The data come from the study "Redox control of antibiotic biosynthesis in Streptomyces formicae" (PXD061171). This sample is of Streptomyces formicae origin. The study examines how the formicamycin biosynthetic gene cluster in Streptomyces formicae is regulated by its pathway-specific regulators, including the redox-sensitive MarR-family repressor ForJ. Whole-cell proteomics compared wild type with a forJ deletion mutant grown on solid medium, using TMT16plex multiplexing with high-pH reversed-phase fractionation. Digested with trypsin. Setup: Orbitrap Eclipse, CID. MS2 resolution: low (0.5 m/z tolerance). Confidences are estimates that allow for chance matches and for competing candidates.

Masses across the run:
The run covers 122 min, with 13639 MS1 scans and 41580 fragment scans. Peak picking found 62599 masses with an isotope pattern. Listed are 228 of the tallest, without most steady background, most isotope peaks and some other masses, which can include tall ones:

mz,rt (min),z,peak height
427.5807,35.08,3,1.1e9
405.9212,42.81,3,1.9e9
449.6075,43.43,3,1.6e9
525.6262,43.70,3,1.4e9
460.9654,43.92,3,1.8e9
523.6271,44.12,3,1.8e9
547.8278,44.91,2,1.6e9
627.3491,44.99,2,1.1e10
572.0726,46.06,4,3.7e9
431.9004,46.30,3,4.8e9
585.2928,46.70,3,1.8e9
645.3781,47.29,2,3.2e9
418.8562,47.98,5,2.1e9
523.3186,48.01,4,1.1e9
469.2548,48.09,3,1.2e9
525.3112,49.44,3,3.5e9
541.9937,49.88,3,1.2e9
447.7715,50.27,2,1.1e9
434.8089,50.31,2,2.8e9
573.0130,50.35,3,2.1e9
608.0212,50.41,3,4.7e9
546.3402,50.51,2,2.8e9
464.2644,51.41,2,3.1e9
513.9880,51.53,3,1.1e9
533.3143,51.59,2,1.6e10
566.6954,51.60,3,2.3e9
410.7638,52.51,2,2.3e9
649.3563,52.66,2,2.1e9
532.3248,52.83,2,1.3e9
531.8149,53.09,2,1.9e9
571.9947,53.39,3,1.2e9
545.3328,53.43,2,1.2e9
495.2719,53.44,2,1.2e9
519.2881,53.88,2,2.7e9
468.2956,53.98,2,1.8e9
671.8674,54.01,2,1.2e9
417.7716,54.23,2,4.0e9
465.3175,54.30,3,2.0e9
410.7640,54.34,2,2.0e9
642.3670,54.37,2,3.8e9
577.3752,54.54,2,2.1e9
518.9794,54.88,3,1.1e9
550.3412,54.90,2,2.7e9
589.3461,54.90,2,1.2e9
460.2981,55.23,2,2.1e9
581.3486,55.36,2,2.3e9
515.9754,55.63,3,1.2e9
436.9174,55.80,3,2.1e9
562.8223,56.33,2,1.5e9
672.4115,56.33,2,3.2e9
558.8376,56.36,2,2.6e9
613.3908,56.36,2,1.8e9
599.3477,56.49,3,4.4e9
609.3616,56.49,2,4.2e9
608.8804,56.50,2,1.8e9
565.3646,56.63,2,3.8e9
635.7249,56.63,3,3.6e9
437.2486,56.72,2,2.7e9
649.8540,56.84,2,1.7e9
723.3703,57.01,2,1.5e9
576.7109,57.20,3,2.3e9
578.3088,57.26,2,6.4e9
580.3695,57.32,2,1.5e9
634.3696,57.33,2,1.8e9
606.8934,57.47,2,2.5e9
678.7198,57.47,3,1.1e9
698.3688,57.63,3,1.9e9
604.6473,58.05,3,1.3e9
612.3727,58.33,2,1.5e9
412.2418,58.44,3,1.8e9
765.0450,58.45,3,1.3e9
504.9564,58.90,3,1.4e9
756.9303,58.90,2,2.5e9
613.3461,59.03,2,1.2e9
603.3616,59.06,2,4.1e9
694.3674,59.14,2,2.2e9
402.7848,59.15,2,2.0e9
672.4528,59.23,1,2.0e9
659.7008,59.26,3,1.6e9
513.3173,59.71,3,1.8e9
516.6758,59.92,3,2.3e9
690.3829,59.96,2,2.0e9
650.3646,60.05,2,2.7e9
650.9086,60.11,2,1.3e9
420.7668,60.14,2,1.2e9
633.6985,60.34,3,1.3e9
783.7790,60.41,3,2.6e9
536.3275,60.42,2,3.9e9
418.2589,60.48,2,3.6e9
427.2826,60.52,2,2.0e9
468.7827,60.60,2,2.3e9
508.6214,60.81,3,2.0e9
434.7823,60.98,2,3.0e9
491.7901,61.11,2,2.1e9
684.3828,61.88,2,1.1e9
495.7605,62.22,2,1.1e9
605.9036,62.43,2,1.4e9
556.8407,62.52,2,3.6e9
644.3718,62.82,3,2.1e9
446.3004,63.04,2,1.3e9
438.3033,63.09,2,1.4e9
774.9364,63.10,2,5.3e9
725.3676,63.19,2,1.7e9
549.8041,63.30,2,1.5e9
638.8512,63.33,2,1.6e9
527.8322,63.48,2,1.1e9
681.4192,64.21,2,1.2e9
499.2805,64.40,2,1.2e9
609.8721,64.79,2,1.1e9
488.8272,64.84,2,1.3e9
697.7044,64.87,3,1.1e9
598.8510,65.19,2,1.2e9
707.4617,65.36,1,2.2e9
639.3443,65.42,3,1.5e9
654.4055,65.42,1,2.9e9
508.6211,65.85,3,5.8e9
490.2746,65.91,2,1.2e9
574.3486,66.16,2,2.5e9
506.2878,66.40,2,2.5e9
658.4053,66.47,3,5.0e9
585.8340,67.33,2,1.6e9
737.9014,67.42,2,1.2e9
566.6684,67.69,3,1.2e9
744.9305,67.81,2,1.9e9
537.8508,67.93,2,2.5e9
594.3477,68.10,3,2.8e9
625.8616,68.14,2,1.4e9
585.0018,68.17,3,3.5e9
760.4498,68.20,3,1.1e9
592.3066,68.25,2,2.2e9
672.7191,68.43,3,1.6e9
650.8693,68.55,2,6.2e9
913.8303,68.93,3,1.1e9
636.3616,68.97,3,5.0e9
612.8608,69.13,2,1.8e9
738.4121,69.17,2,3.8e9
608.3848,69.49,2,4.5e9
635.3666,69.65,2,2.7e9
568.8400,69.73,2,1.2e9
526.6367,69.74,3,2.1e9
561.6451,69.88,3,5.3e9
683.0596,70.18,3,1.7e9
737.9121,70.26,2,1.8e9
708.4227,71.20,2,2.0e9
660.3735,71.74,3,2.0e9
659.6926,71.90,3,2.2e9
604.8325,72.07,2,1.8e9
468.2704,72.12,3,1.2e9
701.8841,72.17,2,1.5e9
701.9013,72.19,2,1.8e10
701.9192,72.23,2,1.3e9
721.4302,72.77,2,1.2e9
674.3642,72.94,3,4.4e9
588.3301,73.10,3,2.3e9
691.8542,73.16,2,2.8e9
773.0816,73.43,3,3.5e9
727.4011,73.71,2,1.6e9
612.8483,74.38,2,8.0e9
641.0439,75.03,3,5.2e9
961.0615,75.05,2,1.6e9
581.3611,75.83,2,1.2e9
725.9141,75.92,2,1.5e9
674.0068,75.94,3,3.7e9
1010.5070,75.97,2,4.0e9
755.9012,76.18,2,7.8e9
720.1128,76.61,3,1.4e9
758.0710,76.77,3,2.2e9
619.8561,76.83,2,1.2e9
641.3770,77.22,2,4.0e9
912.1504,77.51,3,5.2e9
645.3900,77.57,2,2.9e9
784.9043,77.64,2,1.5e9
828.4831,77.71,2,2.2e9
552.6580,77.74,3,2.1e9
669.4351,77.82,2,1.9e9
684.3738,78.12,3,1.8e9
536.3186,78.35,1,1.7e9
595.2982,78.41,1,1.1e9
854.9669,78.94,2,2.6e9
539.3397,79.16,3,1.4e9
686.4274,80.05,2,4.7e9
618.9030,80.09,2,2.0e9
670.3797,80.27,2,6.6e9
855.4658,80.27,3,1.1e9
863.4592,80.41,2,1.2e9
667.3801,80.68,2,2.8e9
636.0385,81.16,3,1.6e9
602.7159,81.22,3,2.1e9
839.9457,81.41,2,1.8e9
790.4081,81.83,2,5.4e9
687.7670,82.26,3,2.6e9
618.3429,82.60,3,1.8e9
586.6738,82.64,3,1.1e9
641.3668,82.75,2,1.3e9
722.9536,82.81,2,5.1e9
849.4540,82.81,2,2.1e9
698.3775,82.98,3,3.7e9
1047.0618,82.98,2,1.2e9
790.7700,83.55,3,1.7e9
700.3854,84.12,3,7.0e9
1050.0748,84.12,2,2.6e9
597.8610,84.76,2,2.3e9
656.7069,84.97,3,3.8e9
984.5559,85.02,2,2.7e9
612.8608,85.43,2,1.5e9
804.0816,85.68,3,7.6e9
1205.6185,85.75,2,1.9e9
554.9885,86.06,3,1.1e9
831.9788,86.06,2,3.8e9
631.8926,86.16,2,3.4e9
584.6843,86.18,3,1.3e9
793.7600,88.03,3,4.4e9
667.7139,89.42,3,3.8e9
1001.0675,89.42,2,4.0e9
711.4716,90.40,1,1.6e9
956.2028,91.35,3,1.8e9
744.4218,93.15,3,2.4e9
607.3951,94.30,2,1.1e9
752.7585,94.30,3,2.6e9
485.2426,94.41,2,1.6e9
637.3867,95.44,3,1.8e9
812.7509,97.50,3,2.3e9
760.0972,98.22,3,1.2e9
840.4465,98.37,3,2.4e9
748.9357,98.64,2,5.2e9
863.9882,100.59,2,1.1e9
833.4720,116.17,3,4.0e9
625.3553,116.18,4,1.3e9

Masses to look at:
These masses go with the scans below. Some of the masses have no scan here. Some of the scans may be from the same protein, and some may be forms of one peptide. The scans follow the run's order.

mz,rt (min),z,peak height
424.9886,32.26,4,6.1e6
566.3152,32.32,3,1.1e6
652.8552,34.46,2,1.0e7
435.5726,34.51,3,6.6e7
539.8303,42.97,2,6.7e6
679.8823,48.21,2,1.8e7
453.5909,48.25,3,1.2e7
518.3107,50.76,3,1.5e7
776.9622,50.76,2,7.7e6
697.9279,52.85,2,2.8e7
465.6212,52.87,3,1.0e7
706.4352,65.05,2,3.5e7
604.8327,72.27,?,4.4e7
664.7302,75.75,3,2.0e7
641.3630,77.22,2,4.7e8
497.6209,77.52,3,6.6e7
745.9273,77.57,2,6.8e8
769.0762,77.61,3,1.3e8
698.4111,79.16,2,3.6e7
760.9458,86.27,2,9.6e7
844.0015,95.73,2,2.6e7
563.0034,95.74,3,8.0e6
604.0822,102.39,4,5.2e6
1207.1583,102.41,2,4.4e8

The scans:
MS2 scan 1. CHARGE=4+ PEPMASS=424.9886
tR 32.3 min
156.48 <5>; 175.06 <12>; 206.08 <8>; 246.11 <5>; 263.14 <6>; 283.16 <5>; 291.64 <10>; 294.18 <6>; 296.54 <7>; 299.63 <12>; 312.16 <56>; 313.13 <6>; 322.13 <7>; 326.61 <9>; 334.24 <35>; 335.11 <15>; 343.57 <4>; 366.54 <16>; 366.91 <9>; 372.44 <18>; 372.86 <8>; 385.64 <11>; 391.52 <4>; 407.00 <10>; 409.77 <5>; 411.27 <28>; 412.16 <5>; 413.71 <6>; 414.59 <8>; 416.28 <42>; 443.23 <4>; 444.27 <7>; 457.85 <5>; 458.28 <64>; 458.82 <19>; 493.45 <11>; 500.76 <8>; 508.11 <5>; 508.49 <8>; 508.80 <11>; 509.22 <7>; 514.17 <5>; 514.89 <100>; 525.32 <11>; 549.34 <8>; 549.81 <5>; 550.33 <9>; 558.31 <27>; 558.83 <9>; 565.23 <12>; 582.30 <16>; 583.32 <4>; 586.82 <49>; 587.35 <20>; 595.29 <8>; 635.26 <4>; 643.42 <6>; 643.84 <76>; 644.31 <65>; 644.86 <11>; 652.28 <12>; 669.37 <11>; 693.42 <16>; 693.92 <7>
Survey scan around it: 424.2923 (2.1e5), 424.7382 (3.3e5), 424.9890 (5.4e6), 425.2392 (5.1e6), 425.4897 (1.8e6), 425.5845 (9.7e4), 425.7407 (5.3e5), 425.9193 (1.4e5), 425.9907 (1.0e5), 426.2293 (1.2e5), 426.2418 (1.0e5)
Annotation:
y1 +R 175.06
y2 +H 312.16
y3 +V 411.27
y4 +N 525.32
y5 +G 582.30
y5^2 291.64
y6 +S 669.37
y10^2 550.33
b2^2 +[TMTpro]-HR 299.63
b5^2 +PGY 458.28
b6^2 +I 514.89
b7^2 +S 558.31
b8^2 +G 586.82
b9^2 +N 643.84
b10^2 +V 693.42
y2-H2O 294.18
y6-NH3 652.28
y3 13C 412.16
y5 13C 583.32
Likeliest peptide: [TMTpro]-HRPGYISGNVHR (very strong, 99%)
From: Antibiotic biosynthesis monooxygenase domain protein (KY5_6673, A0A291QJ06)

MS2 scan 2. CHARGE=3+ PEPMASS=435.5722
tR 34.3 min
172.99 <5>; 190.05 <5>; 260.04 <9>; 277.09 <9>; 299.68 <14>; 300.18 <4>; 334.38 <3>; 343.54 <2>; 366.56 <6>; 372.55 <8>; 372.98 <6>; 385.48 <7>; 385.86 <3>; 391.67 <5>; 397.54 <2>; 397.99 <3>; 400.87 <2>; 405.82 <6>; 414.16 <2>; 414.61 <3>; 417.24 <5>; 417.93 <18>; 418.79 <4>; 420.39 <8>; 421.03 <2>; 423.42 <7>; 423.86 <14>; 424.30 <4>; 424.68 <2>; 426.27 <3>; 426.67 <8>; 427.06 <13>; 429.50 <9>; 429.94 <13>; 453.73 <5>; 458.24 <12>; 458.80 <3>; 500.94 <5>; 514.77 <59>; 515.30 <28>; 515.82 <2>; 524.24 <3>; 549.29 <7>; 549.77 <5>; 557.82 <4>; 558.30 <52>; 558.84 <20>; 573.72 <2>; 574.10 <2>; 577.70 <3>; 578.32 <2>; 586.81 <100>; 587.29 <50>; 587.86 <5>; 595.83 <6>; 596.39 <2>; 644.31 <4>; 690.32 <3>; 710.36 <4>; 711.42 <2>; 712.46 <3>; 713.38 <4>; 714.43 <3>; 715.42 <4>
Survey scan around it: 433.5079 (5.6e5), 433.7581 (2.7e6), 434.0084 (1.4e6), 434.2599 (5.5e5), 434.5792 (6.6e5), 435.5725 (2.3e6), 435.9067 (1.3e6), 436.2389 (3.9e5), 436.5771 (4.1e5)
Compared with scan 1, the neutral mass is about 392.23 Da lighter. Recurring here: scan 1's b2^2, b5^2, b6^2, b7^2 and b8^2. Moved by the same mass: scan 1's y5 to 190.05 (y2 here), y6 to 277.09 (y3 here).
Annotation:
y2 +GN 190.05
y3 +S 277.09
b2^2 +[TMTpro]-HR 299.68
b5^2 +PGY 458.24
b6^2 +I 514.77
b7^2 +S 558.30
b8^2 +G 586.81
y3-NH3 260.04
p-H2O^3 429.94
Likeliest peptide: [TMTpro]-HRPGYISGN (very strong, 99%)
From: Antibiotic biosynthesis monooxygenase domain protein (KY5_6673, A0A291QJ06)

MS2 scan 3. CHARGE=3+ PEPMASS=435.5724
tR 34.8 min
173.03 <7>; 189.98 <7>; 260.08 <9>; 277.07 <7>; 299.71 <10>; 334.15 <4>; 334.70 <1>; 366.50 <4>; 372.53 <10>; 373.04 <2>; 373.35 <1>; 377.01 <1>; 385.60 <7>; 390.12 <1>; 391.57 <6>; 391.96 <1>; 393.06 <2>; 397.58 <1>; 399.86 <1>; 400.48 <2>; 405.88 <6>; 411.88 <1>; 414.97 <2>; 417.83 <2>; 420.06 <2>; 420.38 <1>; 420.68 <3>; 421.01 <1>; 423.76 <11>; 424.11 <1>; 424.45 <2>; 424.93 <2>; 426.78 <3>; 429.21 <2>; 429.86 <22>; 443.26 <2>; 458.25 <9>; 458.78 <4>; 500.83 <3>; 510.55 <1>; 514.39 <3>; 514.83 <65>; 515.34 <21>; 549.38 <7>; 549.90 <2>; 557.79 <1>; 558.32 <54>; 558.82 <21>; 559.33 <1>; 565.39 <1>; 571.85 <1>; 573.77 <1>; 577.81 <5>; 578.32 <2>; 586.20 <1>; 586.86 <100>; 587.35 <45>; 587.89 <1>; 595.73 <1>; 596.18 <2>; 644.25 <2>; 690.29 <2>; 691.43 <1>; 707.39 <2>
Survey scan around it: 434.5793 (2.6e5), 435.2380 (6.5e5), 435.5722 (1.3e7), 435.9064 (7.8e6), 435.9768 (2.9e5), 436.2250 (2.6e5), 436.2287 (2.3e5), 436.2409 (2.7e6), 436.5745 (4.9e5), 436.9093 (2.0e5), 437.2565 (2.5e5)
Same precursor as scan 2. The peaks in common include that scan's b2^2, b5^2, b6^2, b7^2, b8^2, y2 and y3.
Annotation:
y2 +GN 189.98
y3 +S 277.07
b2^2 +[TMTpro]-HR 299.71
b5^2 +PGY 458.25
b6^2 +I 514.83
b7^2 +S 558.32
b7^3 372.53
b8^2 +G 586.86
y2-NH3 173.03
y3-NH3 260.08
p-H2O^3 429.86
Likeliest peptide: [TMTpro]-HRPGYISGN (very strong, 99%)
From: Antibiotic biosynthesis monooxygenase domain protein (KY5_6673, A0A291QJ06)

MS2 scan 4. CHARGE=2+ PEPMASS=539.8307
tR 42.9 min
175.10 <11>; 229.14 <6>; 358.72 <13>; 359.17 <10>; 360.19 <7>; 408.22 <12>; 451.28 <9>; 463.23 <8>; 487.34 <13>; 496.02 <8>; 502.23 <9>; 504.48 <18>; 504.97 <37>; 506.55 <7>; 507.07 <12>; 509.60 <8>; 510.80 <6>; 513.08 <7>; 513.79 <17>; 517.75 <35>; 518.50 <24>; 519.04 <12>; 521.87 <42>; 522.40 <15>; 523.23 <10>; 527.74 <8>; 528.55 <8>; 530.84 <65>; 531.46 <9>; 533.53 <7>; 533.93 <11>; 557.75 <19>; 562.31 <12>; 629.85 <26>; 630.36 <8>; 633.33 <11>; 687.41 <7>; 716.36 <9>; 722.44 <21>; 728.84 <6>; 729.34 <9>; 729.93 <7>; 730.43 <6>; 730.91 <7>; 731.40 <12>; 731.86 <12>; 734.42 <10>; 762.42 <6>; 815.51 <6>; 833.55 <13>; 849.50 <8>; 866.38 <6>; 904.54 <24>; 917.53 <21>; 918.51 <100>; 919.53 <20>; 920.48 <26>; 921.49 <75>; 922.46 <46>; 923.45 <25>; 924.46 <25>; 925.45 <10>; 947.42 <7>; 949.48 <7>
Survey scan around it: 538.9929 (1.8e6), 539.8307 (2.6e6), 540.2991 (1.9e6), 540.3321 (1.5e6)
Annotation:
y1 +R 175.10
y7 687.41
b2 +[TMTpro]-SA 463.23
b3 +V 562.31
b4 +A 633.33
b5 +T 734.42
b6 +V 833.55
b7 +A 904.54
y2-NH3 229.14
b5-H2O 716.36
b6-H2O 815.51
p-H2O^2 530.84
Likeliest peptide: [TMTpro]-SAVATVAR (very strong, 99%)
From: Membrane protein (KY5_4678, A0A291QDV8)

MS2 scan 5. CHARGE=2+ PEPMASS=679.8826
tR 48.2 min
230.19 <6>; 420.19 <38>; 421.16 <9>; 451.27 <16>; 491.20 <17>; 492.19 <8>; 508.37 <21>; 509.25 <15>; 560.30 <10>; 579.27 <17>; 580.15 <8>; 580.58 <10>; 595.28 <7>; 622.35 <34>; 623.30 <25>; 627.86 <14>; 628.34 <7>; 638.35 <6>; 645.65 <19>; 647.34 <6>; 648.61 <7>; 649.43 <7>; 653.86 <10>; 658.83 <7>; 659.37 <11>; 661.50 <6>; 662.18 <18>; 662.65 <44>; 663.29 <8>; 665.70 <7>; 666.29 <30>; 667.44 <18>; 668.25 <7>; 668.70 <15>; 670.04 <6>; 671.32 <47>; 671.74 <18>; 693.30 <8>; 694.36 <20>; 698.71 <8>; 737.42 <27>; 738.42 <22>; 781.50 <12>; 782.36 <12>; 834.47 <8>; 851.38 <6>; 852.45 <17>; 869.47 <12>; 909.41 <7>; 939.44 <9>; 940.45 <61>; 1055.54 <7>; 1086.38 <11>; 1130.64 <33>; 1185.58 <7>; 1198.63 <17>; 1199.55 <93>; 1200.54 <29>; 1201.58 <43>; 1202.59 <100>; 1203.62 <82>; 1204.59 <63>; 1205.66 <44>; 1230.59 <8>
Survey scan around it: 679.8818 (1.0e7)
Annotation:
y1 +K[TMTpro] 451.27
y2 +G 508.37
y3 +A 579.27
y4 +S 666.29
y5 +A 737.42
y7 +AM 939.44
b1 +[TMTpro]-D 420.19
b2 +A 491.20
b3 +M 622.35
b4 +A 693.30
p-H2O^2 671.32
b1 13C 421.16
y3 13C 580.15
Likeliest peptide: [TMTpro]-DAMASAGK[TMTpro] (very strong, 99%)
From: DNA-directed RNA polymerase subunit alpha (rpoA, A0A291QDG2)

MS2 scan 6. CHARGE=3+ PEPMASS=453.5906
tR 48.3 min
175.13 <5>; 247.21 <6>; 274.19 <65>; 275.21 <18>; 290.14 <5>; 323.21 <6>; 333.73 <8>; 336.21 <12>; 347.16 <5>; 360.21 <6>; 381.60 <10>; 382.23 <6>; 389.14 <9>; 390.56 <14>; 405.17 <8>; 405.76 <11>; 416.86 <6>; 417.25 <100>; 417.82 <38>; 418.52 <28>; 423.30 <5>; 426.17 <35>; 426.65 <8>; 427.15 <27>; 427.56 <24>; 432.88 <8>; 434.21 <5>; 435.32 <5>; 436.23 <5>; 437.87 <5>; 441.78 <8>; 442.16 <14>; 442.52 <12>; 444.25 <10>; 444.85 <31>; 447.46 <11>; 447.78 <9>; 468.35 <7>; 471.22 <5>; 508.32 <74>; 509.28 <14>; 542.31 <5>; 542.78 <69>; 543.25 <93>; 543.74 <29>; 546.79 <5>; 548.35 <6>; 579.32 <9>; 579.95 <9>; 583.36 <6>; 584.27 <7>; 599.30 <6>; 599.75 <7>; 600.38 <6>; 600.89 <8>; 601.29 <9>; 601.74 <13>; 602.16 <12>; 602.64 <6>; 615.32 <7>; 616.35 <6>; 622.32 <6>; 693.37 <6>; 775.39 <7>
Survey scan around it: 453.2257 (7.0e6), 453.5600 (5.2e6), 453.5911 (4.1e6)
Same neutral mass as scan 5, at another charge and at about the same time. The peaks in common include scan 5's b3, b4, y2 and y3.
Annotation:
y2 +GK[TMTpro] 508.32
y3 +A 579.32
y4^2 +S 333.73
b3 +[TMTpro]-DAM 622.32
b4 +A 693.37
b5^2 +S 390.56
b6^2 +A 426.17
b6-H2O^2 417.25
p-H2O^3 447.78
y2 13C 509.28
Likeliest peptide: [TMTpro]-DAMASAGK[TMTpro] (strong, 90%)
From: DNA-directed RNA polymerase subunit alpha (rpoA, A0A291QDG2)

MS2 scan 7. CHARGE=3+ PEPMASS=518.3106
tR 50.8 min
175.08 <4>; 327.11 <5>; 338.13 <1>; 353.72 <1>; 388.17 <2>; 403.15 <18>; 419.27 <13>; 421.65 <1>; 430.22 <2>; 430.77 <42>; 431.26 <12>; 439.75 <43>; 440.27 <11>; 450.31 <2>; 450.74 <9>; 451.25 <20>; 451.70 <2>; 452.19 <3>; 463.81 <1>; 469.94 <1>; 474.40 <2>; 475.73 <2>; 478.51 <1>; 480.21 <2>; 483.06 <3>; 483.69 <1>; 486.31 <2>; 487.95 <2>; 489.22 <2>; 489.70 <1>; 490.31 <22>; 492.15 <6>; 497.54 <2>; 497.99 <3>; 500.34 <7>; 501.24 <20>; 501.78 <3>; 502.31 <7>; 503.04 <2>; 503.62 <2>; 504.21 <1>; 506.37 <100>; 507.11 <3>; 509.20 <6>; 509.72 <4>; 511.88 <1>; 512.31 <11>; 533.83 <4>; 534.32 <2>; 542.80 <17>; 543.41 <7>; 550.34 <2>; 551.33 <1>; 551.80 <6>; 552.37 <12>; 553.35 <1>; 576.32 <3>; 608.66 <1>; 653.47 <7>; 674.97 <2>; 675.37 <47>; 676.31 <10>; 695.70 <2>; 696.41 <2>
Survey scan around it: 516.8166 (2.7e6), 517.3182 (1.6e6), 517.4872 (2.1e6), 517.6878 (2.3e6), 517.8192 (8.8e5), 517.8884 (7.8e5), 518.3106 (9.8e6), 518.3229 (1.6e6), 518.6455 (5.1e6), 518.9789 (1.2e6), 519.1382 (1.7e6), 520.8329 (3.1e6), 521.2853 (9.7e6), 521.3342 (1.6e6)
Annotation:
y1 +K[TMTpro] 451.25
y2 +T 552.37
y3 +T 653.47
y6^2 +PGA 439.75
b3 +[TMTpro]-EAA 576.32
b4 +V 675.37
b7^2 +PGA 450.74
b8^2 +T 501.24
y2-H2O 534.32
y6-H2O^2 430.77
b9-H2O^2 542.80
p-H2O^3 512.31
y2 13C 553.35
b4 13C 676.31
Likeliest peptide: [TMTpro]-EAAVPGATTK[TMTpro] (very strong, 99%)
From: Methionine aminopeptidase (map, A0A291QEH5)

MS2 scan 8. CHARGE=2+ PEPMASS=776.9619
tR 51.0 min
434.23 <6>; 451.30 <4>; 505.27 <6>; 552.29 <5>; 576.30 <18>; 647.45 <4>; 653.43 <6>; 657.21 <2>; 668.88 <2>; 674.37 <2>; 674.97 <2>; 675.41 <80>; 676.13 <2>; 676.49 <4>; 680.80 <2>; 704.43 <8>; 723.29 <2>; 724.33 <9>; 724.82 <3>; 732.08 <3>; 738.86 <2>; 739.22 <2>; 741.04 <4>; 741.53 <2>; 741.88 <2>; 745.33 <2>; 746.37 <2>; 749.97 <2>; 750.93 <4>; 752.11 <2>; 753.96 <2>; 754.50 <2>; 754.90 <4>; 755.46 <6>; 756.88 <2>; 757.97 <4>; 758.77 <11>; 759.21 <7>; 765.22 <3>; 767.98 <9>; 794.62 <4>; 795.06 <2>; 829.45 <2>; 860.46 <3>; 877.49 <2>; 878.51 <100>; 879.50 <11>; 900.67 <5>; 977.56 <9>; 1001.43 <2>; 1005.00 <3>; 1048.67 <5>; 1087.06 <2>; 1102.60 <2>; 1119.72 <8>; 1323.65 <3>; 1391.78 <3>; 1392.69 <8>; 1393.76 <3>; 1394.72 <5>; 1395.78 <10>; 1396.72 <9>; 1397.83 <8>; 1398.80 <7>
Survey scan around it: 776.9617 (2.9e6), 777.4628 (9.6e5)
The same neutral mass as scan 7, in a different charge state and at about the same time. The peaks in common include scan 7's b3, b4, y1, y2 and y3.
Annotation:
y1 +K[TMTpro] 451.30
y2 +T 552.29
y3 +T 653.43
y4 +A 724.33
y6 +PG 878.51
y7 +V 977.56
y8 +A 1048.67
y9 +A 1119.72
b2 +[TMTpro]-EA 505.27
b3 +A 576.30
b4 +V 675.41
b6 +PG 829.45
b8 +AT 1001.43
y6-H2O 860.46
a4 647.45
p-H2O^2 767.98
y6 13C 879.50
Likeliest peptide: [TMTpro]-EAAVPGATTK[TMTpro] (very strong, 99%)
From: Methionine aminopeptidase (map, A0A291QEH5)

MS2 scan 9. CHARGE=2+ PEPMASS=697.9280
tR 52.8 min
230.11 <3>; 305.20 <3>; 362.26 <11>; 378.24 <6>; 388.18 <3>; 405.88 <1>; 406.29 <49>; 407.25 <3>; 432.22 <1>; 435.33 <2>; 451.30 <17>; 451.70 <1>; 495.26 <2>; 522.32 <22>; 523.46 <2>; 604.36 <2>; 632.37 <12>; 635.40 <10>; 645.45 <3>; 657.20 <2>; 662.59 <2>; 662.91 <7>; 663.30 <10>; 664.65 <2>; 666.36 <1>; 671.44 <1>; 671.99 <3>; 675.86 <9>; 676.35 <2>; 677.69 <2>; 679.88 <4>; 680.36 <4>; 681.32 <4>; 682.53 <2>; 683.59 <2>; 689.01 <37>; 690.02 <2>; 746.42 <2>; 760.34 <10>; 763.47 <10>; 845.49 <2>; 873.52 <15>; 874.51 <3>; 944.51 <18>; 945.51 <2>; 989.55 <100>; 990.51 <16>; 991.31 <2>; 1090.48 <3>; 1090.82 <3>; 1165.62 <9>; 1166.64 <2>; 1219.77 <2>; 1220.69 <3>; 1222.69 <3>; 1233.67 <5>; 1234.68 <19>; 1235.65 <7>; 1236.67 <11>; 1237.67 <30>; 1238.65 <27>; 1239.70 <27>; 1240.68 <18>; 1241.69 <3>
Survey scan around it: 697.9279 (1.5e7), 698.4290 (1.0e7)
Annotation:
y1 +K[TMTpro] 451.30
y2 +A 522.32
y3 +I 635.40
y4 +Q 763.47
y6 +PE 989.55
b1 +[TMTpro]-T 406.29
b3 +PE 632.37
b4 +Q 760.34
b5 +I 873.52
b6 +A 944.51
a1 378.24
a3 604.36
a5 845.49
p-H2O^2 689.01
b1 13C 407.25
y2 13C 523.46
b6 13C 945.51
y6 13C 990.51
Likeliest peptide: [TMTpro]-TPEQIAK[TMTpro] (very strong, 98%)
From: Methionine aminopeptidase (map, A0A291QEH5)

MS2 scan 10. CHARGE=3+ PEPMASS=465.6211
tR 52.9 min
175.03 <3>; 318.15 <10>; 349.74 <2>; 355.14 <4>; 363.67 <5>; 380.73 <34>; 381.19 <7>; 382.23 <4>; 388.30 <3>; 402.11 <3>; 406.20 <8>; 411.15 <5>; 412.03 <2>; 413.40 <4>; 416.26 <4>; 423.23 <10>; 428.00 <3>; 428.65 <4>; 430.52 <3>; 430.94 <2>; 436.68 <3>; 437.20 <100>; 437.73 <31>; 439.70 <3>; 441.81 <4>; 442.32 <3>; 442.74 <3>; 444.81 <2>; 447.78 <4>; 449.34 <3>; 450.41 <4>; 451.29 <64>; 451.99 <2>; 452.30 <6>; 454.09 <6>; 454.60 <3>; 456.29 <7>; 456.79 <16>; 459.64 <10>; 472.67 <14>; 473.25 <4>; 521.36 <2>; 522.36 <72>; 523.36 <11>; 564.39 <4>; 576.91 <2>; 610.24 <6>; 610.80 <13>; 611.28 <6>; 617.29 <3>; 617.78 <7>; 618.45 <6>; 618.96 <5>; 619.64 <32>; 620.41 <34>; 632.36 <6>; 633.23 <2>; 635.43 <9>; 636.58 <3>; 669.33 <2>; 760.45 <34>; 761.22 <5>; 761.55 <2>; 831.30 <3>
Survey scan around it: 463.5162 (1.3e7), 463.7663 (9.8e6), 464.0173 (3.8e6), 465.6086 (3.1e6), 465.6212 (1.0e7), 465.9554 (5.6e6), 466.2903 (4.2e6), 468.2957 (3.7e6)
The same neutral mass as scan 9, at another charge and at about the same time. The peaks in common include scan 9's b1, b3, b4, y1, y2 and y3.
Annotation:
y1 +K[TMTpro] 451.29
y2 +A 522.36
y3 +I 635.43
y3^2 318.15
b1 +[TMTpro]-T 406.20
b3 +PE 632.36
b4 +Q 760.45
b4^2 380.73
b5^2 +I 437.20
b6^2 +A 472.67
y3-NH3 618.45
p-H2O^3 459.64
y2 13C 523.36
b3 13C 633.23
y3 13C 636.58
Likeliest peptide: [TMTpro]-TPEQIAK[TMTpro] (very strong, 99%)
From: Methionine aminopeptidase (map, A0A291QEH5)

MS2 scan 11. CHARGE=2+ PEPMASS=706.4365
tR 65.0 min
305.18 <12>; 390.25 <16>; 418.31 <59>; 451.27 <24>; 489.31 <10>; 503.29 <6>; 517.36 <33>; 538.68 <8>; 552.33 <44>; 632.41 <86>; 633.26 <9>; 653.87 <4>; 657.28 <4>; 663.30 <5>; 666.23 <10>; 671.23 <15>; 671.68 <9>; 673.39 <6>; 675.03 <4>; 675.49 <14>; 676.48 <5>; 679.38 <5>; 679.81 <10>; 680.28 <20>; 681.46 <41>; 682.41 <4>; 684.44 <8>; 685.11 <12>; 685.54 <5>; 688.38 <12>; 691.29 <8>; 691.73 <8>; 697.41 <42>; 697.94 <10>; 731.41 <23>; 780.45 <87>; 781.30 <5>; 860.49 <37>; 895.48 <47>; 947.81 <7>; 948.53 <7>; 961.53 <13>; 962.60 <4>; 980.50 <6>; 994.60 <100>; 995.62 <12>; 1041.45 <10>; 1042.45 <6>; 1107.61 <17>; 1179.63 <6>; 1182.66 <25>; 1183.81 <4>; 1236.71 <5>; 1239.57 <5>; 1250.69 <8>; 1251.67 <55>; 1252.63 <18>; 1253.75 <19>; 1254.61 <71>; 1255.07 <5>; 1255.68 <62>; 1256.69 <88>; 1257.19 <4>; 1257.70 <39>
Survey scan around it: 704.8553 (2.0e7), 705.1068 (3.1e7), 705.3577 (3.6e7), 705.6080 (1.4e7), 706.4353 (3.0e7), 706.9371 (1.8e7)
Annotation:
y1 +K[TMTpro] 451.27
y2 +T 552.33
y3 +E 681.46
y4 +V 780.45
y5 +D 895.48
y6 +V 994.60
b1 +[TMTpro]-I 418.31
b2 +V 517.36
b3 +D 632.41
b4 +V 731.41
b5 +E 860.49
b6 +T 961.53
y3-H2O 663.30
a1 390.25
a2 489.31
p-H2O^2 697.41
b3 13C 633.26
y3 13C 682.41
y4 13C 781.30
b6 13C 962.60
y6 13C 995.62
Likeliest peptide: [TMTpro]-IVDVETK[TMTpro] (very strong, 99%)
From: DNA-directed RNA polymerase subunit alpha (rpoA, A0A291QDG2)

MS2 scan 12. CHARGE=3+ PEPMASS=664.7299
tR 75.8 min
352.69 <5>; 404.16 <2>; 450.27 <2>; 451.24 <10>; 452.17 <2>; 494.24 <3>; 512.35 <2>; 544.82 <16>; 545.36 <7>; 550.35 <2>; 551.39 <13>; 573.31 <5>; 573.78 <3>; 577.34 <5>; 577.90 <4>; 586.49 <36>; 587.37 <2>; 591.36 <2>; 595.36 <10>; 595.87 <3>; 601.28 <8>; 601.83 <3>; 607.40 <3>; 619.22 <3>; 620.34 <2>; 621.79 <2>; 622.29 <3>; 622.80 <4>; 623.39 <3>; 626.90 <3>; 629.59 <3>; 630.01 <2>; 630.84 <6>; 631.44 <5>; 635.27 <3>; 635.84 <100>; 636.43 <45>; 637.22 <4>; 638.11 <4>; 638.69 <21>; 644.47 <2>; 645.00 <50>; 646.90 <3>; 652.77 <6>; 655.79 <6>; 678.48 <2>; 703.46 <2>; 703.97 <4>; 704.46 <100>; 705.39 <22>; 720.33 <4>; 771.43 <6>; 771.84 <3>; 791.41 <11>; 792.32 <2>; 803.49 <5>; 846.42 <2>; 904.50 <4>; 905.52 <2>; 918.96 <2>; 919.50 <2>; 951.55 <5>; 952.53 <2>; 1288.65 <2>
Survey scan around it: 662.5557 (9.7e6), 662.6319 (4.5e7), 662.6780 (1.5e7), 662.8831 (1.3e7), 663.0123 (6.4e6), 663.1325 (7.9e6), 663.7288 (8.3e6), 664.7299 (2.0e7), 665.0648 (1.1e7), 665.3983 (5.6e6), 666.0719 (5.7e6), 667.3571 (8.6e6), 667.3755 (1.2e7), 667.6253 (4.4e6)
Annotation:
y1 +K[TMTpro] 451.24
y2 +V 550.35
y3 +G 607.40
y4 +P 704.46
y5 +V 803.49
y6 +T 904.50
b7^2 544.82
b8^2 +T 595.36
b9 +V 1288.65
b9^2 645.00
b12^2 +PGV 771.43
b8-H2O^2 586.49
b9-H2O^2 635.84
y1 13C 452.17
y4 13C 705.39
y6 13C 905.52
Likeliest peptide: [TMTpro]-GVLHEFTTVPGVK[TMTpro] (very strong, 99%)
From: DNA-directed RNA polymerase subunit alpha (rpoA, A0A291QDG2)

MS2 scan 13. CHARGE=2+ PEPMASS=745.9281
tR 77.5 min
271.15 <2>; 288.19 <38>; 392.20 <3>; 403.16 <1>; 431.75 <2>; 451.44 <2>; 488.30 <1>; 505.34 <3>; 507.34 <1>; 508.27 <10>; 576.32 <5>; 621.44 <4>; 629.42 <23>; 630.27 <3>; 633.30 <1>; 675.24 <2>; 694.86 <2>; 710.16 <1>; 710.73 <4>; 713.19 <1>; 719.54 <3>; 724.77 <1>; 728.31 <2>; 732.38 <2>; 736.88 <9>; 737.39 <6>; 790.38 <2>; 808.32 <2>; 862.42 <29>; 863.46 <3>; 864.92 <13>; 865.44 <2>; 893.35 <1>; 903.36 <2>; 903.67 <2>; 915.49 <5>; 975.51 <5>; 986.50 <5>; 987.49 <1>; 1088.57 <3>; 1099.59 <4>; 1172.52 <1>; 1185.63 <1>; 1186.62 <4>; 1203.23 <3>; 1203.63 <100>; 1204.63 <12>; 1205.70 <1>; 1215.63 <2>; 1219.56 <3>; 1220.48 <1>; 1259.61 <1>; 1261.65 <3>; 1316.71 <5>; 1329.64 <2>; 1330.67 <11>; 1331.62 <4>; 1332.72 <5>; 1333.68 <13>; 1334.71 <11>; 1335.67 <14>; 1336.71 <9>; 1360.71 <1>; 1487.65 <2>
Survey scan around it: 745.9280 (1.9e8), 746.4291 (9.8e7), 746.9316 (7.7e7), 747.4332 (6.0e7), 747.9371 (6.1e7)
Annotation:
y2 +IR 288.19
y3 +D 403.16
y5 +IL 629.42
y8 +GND 915.49
y9 +A 986.50
y10 +L 1099.59
b1 +[TMTpro]-S 392.20
b2 +L 505.34
b3 +A 576.32
b6 +GND 862.42
b7 +I 975.51
b8 +L 1088.57
b9 +D 1203.63
b10 +I 1316.71
y2-NH3 271.15
b9-H2O 1185.63
b9-NH3 1186.62
p-H2O^2 736.88
y5 13C 630.27
b6 13C 863.46
y9 13C 987.49
b9 13C 1204.63
Likeliest peptide: [TMTpro]-SLAGNDILDIR (very strong, 99%)
From: UPF0336 protein J4032_03670 (J4032_03670, A0ABY3WDT1)

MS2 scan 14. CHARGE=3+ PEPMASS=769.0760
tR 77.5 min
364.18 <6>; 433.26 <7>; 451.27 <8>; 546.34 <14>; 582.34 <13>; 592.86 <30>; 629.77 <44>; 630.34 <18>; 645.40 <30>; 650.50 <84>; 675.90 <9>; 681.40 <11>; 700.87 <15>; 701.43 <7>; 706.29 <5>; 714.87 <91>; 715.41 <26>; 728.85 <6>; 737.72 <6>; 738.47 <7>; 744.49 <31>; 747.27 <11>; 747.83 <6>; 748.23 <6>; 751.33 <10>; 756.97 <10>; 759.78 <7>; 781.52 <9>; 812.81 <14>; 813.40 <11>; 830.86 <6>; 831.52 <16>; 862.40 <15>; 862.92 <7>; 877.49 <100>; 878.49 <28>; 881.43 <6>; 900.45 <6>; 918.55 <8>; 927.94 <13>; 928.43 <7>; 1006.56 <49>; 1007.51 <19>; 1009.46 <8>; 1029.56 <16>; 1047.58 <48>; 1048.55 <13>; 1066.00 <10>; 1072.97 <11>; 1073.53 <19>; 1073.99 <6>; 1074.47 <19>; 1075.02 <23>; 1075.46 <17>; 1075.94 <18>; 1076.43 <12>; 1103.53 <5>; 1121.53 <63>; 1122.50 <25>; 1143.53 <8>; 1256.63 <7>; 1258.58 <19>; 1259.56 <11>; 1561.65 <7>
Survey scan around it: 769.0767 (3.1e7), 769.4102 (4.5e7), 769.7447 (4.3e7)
Annotation:
y3 +YLR 451.27
y4 +M 582.34
y5 +V 681.40
y7 +PV 877.49
y8 +E 1006.56
y9 +D 1121.53
y10 +H 1258.58
y10^2 629.77
y12^2 +SE 737.72
y13 +S 1561.65
y13^2 781.52
y14^2 +V 830.86
b2 +[TMTpro]-QL 546.34
b3 +V 645.40
b4 +V 744.49
b5 +S 831.52
b6 +S 918.55
b7 +E 1047.58
b8^2 +H 592.86
b9^2 +D 650.50
b10^2 +E 714.87
b12^2 +PV 812.81
b13^2 +V 862.40
b15^2 +MY 1009.46
b16^2 +L 1066.00
y9-H2O 1103.53
y12-H2O^2 728.85
b6-H2O 900.45
b7-H2O 1029.56
b14^2 or y16-H2O^2 927.94
y7 13C 878.49
y8 13C 1007.51
b7 13C 1048.55
y9 13C 1122.50
y10 13C 1259.56
Likeliest peptide: [TMTpro]-QLVVSSEHDEPVVMYLR (very strong, 99%)
From: DNA-directed RNA polymerase subunit alpha (rpoA, A0A291QDG2)

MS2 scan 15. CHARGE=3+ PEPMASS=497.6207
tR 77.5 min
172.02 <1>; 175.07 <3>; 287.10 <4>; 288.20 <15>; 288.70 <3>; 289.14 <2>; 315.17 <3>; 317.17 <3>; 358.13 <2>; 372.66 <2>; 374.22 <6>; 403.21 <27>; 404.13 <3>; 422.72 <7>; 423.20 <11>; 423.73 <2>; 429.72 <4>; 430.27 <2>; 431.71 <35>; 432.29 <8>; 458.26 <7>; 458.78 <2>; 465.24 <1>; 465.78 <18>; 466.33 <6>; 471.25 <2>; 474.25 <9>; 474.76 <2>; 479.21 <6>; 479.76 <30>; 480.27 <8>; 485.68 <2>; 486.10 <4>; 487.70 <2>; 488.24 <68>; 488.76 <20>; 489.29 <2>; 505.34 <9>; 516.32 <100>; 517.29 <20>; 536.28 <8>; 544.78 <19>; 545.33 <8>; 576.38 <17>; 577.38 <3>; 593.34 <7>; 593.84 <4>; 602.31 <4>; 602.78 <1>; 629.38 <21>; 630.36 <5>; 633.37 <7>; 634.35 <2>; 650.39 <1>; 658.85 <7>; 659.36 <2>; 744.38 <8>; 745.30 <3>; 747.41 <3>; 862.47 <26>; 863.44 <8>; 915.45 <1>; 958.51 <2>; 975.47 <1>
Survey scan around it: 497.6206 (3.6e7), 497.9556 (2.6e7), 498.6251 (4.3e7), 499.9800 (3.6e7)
Same neutral mass as scan 13, at another charge and at about the same time. Shared peaks include scan 13's b2, b3, b6, y2, y3, y5 and y8.
Annotation:
y1 +R 175.07
y2 +I 288.20
y3 +D 403.21
y4 +L 516.32
y5 +I 629.38
y5^2 315.17
y6 +D 744.38
y6^2 372.66
y7^2 +N 429.72
y8 +G 915.45
y8^2 458.26
b2 +[TMTpro]-SL 505.34
b3 +A 576.38
b4 +G 633.37
b5 +N 747.41
b5^2 374.22
b6 +D 862.47
b6^2 431.71
b7^2 +I 488.24
b8^2 +L 544.78
b9^2 +D 602.31
b10^2 +I 658.85
b6-H2O^2 422.72
b9-H2O^2 593.34
b7-H2O^2 or b7-NH3^2 479.76
y3 13C 404.13
y4 13C 517.29
b3 13C 577.38
y5 13C 630.36
b4 13C 634.35
y6 13C 745.30
b6 13C 863.44
Likeliest peptide: [TMTpro]-SLAGNDILDIR (very strong, 99%)
From: UPF0336 protein J4032_03670 (J4032_03670, A0ABY3WDT1)

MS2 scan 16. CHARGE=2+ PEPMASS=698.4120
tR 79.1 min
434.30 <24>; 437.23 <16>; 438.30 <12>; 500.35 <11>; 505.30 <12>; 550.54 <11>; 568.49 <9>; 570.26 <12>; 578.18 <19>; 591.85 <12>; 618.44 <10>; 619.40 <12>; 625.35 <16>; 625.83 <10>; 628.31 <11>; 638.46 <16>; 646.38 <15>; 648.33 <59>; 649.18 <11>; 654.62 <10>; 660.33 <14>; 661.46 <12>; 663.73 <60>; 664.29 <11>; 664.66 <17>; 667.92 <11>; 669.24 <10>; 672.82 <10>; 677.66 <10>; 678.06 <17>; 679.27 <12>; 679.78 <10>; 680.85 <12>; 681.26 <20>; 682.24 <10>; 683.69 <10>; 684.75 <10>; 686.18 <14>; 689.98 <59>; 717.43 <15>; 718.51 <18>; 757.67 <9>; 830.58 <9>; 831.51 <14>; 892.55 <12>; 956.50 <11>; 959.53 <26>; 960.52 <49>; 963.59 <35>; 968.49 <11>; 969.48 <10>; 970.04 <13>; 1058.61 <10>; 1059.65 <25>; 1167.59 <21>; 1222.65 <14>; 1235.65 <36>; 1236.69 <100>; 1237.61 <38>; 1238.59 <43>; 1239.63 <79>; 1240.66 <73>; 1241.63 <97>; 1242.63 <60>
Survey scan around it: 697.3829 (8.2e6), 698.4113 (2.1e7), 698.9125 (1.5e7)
Annotation:
y3 +VYR 437.23
b1 +[TMTpro]-E 434.30
b2 +A 505.30
b3 +L 618.44
b4 +V 717.43
b5 +L 830.58
b6 +E 959.53
b7 +V 1058.61
Likeliest peptide: [TMTpro]-EALVLEVYR (moderate, 75%)
From: Transcriptional regulator XdhR, TetR family (KY5_0468, A0A291Q1X3), if the peptide is right

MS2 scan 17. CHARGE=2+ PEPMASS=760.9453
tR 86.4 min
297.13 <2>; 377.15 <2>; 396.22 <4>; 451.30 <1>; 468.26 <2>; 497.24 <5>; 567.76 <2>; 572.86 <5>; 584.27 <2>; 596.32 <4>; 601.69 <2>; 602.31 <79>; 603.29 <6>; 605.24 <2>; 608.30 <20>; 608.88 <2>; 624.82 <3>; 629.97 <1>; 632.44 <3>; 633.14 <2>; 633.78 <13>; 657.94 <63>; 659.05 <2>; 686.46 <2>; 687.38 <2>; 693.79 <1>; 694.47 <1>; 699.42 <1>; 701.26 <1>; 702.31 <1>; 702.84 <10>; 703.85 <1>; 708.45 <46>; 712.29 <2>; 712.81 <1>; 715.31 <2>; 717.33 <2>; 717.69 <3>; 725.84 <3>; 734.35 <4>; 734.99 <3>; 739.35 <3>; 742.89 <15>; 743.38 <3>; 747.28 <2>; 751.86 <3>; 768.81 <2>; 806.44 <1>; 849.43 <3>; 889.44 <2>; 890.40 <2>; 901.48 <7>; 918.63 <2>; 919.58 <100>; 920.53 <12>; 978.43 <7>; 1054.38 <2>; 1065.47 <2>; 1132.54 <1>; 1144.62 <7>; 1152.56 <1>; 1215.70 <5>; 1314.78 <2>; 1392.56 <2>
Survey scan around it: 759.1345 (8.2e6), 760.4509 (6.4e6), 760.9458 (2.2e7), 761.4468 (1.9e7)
Annotation:
y4 377.15
y7 +PGA 602.31
b3 +[TMTpro]-TLL 632.44
b6 +SSI 919.58
b9 +PGA 1144.62
b10 +A 1215.70
b11 +V 1314.78
b6-H2O 901.48
p-H2O^2 751.86
y7 13C 603.29
b6 13C 920.53
Likeliest peptide: [TMTpro]-TLLSSIPGAAVTS (very strong, 99%)
From: DNA-directed RNA polymerase subunit alpha (rpoA, A0A291QDG2)

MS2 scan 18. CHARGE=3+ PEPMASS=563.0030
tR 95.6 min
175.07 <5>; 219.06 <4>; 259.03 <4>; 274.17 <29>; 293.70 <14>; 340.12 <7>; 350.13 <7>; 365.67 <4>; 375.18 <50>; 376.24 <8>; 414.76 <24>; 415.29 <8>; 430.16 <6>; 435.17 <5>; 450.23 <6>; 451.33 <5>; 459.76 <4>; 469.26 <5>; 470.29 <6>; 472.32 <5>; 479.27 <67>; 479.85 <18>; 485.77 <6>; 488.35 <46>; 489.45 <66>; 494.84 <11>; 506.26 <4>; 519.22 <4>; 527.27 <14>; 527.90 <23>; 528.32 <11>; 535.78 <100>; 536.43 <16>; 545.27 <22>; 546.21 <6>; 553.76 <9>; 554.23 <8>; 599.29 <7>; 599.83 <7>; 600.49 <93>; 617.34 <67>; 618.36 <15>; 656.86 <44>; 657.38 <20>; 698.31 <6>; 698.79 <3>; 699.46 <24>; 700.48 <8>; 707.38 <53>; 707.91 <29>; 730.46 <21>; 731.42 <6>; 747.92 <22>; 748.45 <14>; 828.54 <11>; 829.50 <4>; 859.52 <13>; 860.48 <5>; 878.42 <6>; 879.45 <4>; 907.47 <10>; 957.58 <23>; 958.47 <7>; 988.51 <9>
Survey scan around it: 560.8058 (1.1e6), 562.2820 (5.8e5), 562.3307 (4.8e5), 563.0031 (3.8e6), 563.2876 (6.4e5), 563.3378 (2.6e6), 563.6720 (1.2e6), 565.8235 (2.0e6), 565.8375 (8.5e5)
Annotation:
y1 +R 175.07
y2 +V 274.17
y3 +T 375.18
y4 +L 488.35
y5 +E 617.34
y6 +L 730.46
y6^2 365.67
y7 +E 859.52
y7^2 430.16
y8 +E 988.51
y8^2 494.84
y10^2 +PI 599.83
b2 +[TMTpro]-AL 489.45
b3^2 +P 293.70
b4 +I 699.46
b5 +E 828.54
b5^2 414.76
b6 +E 957.58
b6^2 479.27
b7^2 +L 535.78
b8^2 +E 600.49
b9^2 +L 657.38
b10^2 +T 707.38
y8-H2O^2 485.77
b11-H2O^2 747.92
y5 13C 618.36
b4 13C 700.48
y6 13C 731.42
b5 13C 829.50
y7 13C 860.48
b6 13C 958.47
Likeliest peptide: [TMTpro]-ALPIEELELTVR (very strong, 99%)
From: DNA-directed RNA polymerase subunit alpha (rpoA, A0A291QDG2)

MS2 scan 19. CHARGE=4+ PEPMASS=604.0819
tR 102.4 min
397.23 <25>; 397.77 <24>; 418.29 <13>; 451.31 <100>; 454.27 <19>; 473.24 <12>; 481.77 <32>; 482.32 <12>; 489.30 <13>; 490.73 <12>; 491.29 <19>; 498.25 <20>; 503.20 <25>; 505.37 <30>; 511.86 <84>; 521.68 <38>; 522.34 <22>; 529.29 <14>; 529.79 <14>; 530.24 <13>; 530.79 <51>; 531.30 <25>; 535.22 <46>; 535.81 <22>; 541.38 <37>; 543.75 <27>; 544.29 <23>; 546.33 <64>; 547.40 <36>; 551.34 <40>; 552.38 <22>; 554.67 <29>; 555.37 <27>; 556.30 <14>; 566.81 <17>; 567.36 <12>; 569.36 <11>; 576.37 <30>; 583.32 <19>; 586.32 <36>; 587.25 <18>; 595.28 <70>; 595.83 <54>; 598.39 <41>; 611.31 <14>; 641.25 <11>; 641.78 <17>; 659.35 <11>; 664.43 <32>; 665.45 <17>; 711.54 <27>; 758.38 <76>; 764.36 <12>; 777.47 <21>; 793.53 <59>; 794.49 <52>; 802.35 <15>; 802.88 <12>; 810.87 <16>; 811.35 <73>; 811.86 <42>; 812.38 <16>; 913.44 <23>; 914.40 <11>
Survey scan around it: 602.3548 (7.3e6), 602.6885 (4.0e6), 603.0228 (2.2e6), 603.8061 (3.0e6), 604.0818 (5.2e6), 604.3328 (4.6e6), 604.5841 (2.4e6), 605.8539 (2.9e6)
Annotation:
y4 489.30
y5 +G 546.33
y6 +L 659.35
y9^2 +GYT 490.73
y15^2 811.35
b2 +[TMTpro]-FV 551.34
b3 +I 664.43
b4 +E 793.53
y5-NH3 529.29
y12^2 or y6-H2O 641.25
b3 13C 665.45
Likeliest peptide: [TMTpro]-FVIEPLEPGFGYTLGNSLR (strong, 90%)
From: DNA-directed RNA polymerase subunit alpha (rpoA, A0A291QDG2)

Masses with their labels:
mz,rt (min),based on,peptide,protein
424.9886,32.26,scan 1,[TMTpro]-HRPGYISGNVHR,Antibiotic biosynthesis monooxygenase domain protein (A0A291QJ06)
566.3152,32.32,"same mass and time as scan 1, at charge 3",[TMTpro]-HRPGYISGNVHR,Antibiotic biosynthesis monooxygenase domain protein (A0A291QJ06)
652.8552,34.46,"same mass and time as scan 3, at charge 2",[TMTpro]-HRPGYISGN,Antibiotic biosynthesis monooxygenase domain protein (A0A291QJ06)
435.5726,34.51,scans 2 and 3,[TMTpro]-HRPGYISGN,Antibiotic biosynthesis monooxygenase domain protein (A0A291QJ06)
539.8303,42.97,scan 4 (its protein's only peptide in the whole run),[TMTpro]-SAVATVAR,Membrane protein (A0A291QDV8) (rests on one peptide)
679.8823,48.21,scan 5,[TMTpro]-DAMASAGK[TMTpro],rpoA
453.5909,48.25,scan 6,[TMTpro]-DAMASAGK[TMTpro],rpoA
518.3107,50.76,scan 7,[TMTpro]-EAAVPGATTK[TMTpro],map
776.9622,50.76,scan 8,[TMTpro]-EAAVPGATTK[TMTpro],map
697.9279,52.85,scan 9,[TMTpro]-TPEQIAK[TMTpro],map
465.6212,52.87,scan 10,[TMTpro]-TPEQIAK[TMTpro],map
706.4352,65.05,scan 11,[TMTpro]-IVDVETK[TMTpro],rpoA
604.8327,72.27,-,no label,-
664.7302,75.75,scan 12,[TMTpro]-GVLHEFTTVPGVK[TMTpro],rpoA
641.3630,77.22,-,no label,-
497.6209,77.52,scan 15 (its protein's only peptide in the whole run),[TMTpro]-SLAGNDILDIR,UPF0336 protein J4032_03670 (A0ABY3WDT1) (rests on one peptide)
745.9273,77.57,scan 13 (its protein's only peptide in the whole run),[TMTpro]-SLAGNDILDIR,UPF0336 protein J4032_03670 (A0ABY3WDT1) (rests on one peptide)
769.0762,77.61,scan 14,[TMTpro]-QLVVSSEHDEPVVMYLR,rpoA
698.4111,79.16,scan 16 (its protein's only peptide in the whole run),[TMTpro]-EALVLEVYR (uncertain),"Transcriptional regulator XdhR, TetR family (A0A291Q1X3), if the peptide is right (rests on one peptide)"
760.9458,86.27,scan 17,[TMTpro]-TLLSSIPGAAVTS,rpoA
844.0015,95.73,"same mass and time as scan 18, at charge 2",[TMTpro]-ALPIEELELTVR,rpoA
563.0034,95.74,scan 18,[TMTpro]-ALPIEELELTVR,rpoA
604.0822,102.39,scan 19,[TMTpro]-FVIEPLEPGFGYTLGNSLR,rpoA
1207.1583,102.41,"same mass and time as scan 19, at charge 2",[TMTpro]-FVIEPLEPGFGYTLGNSLR,rpoA

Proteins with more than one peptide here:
- Scans 1, 2 and 3: 2 peptides of Antibiotic biosynthesis monooxygenase domain protein (KY5_6673, A0A291QJ06). These scans cover residues 41-52 of its 119 residues.
- Scans 5, 6, 11, 12, 14, 17, 18 and 19: 7 peptides of DNA-directed RNA polymerase subunit alpha (rpoA, A0A291QDG2). These scans cover residues 21-39, 41-53, 58-70, 82-98, 193-199, 206-213 and 248-259 of its 340 residues.
- Scans 7, 8, 9 and 10: 2 peptides of Methionine aminopeptidase (map, A0A291QEH5). These scans cover residues 6-12 and 29-38 of its 278 residues.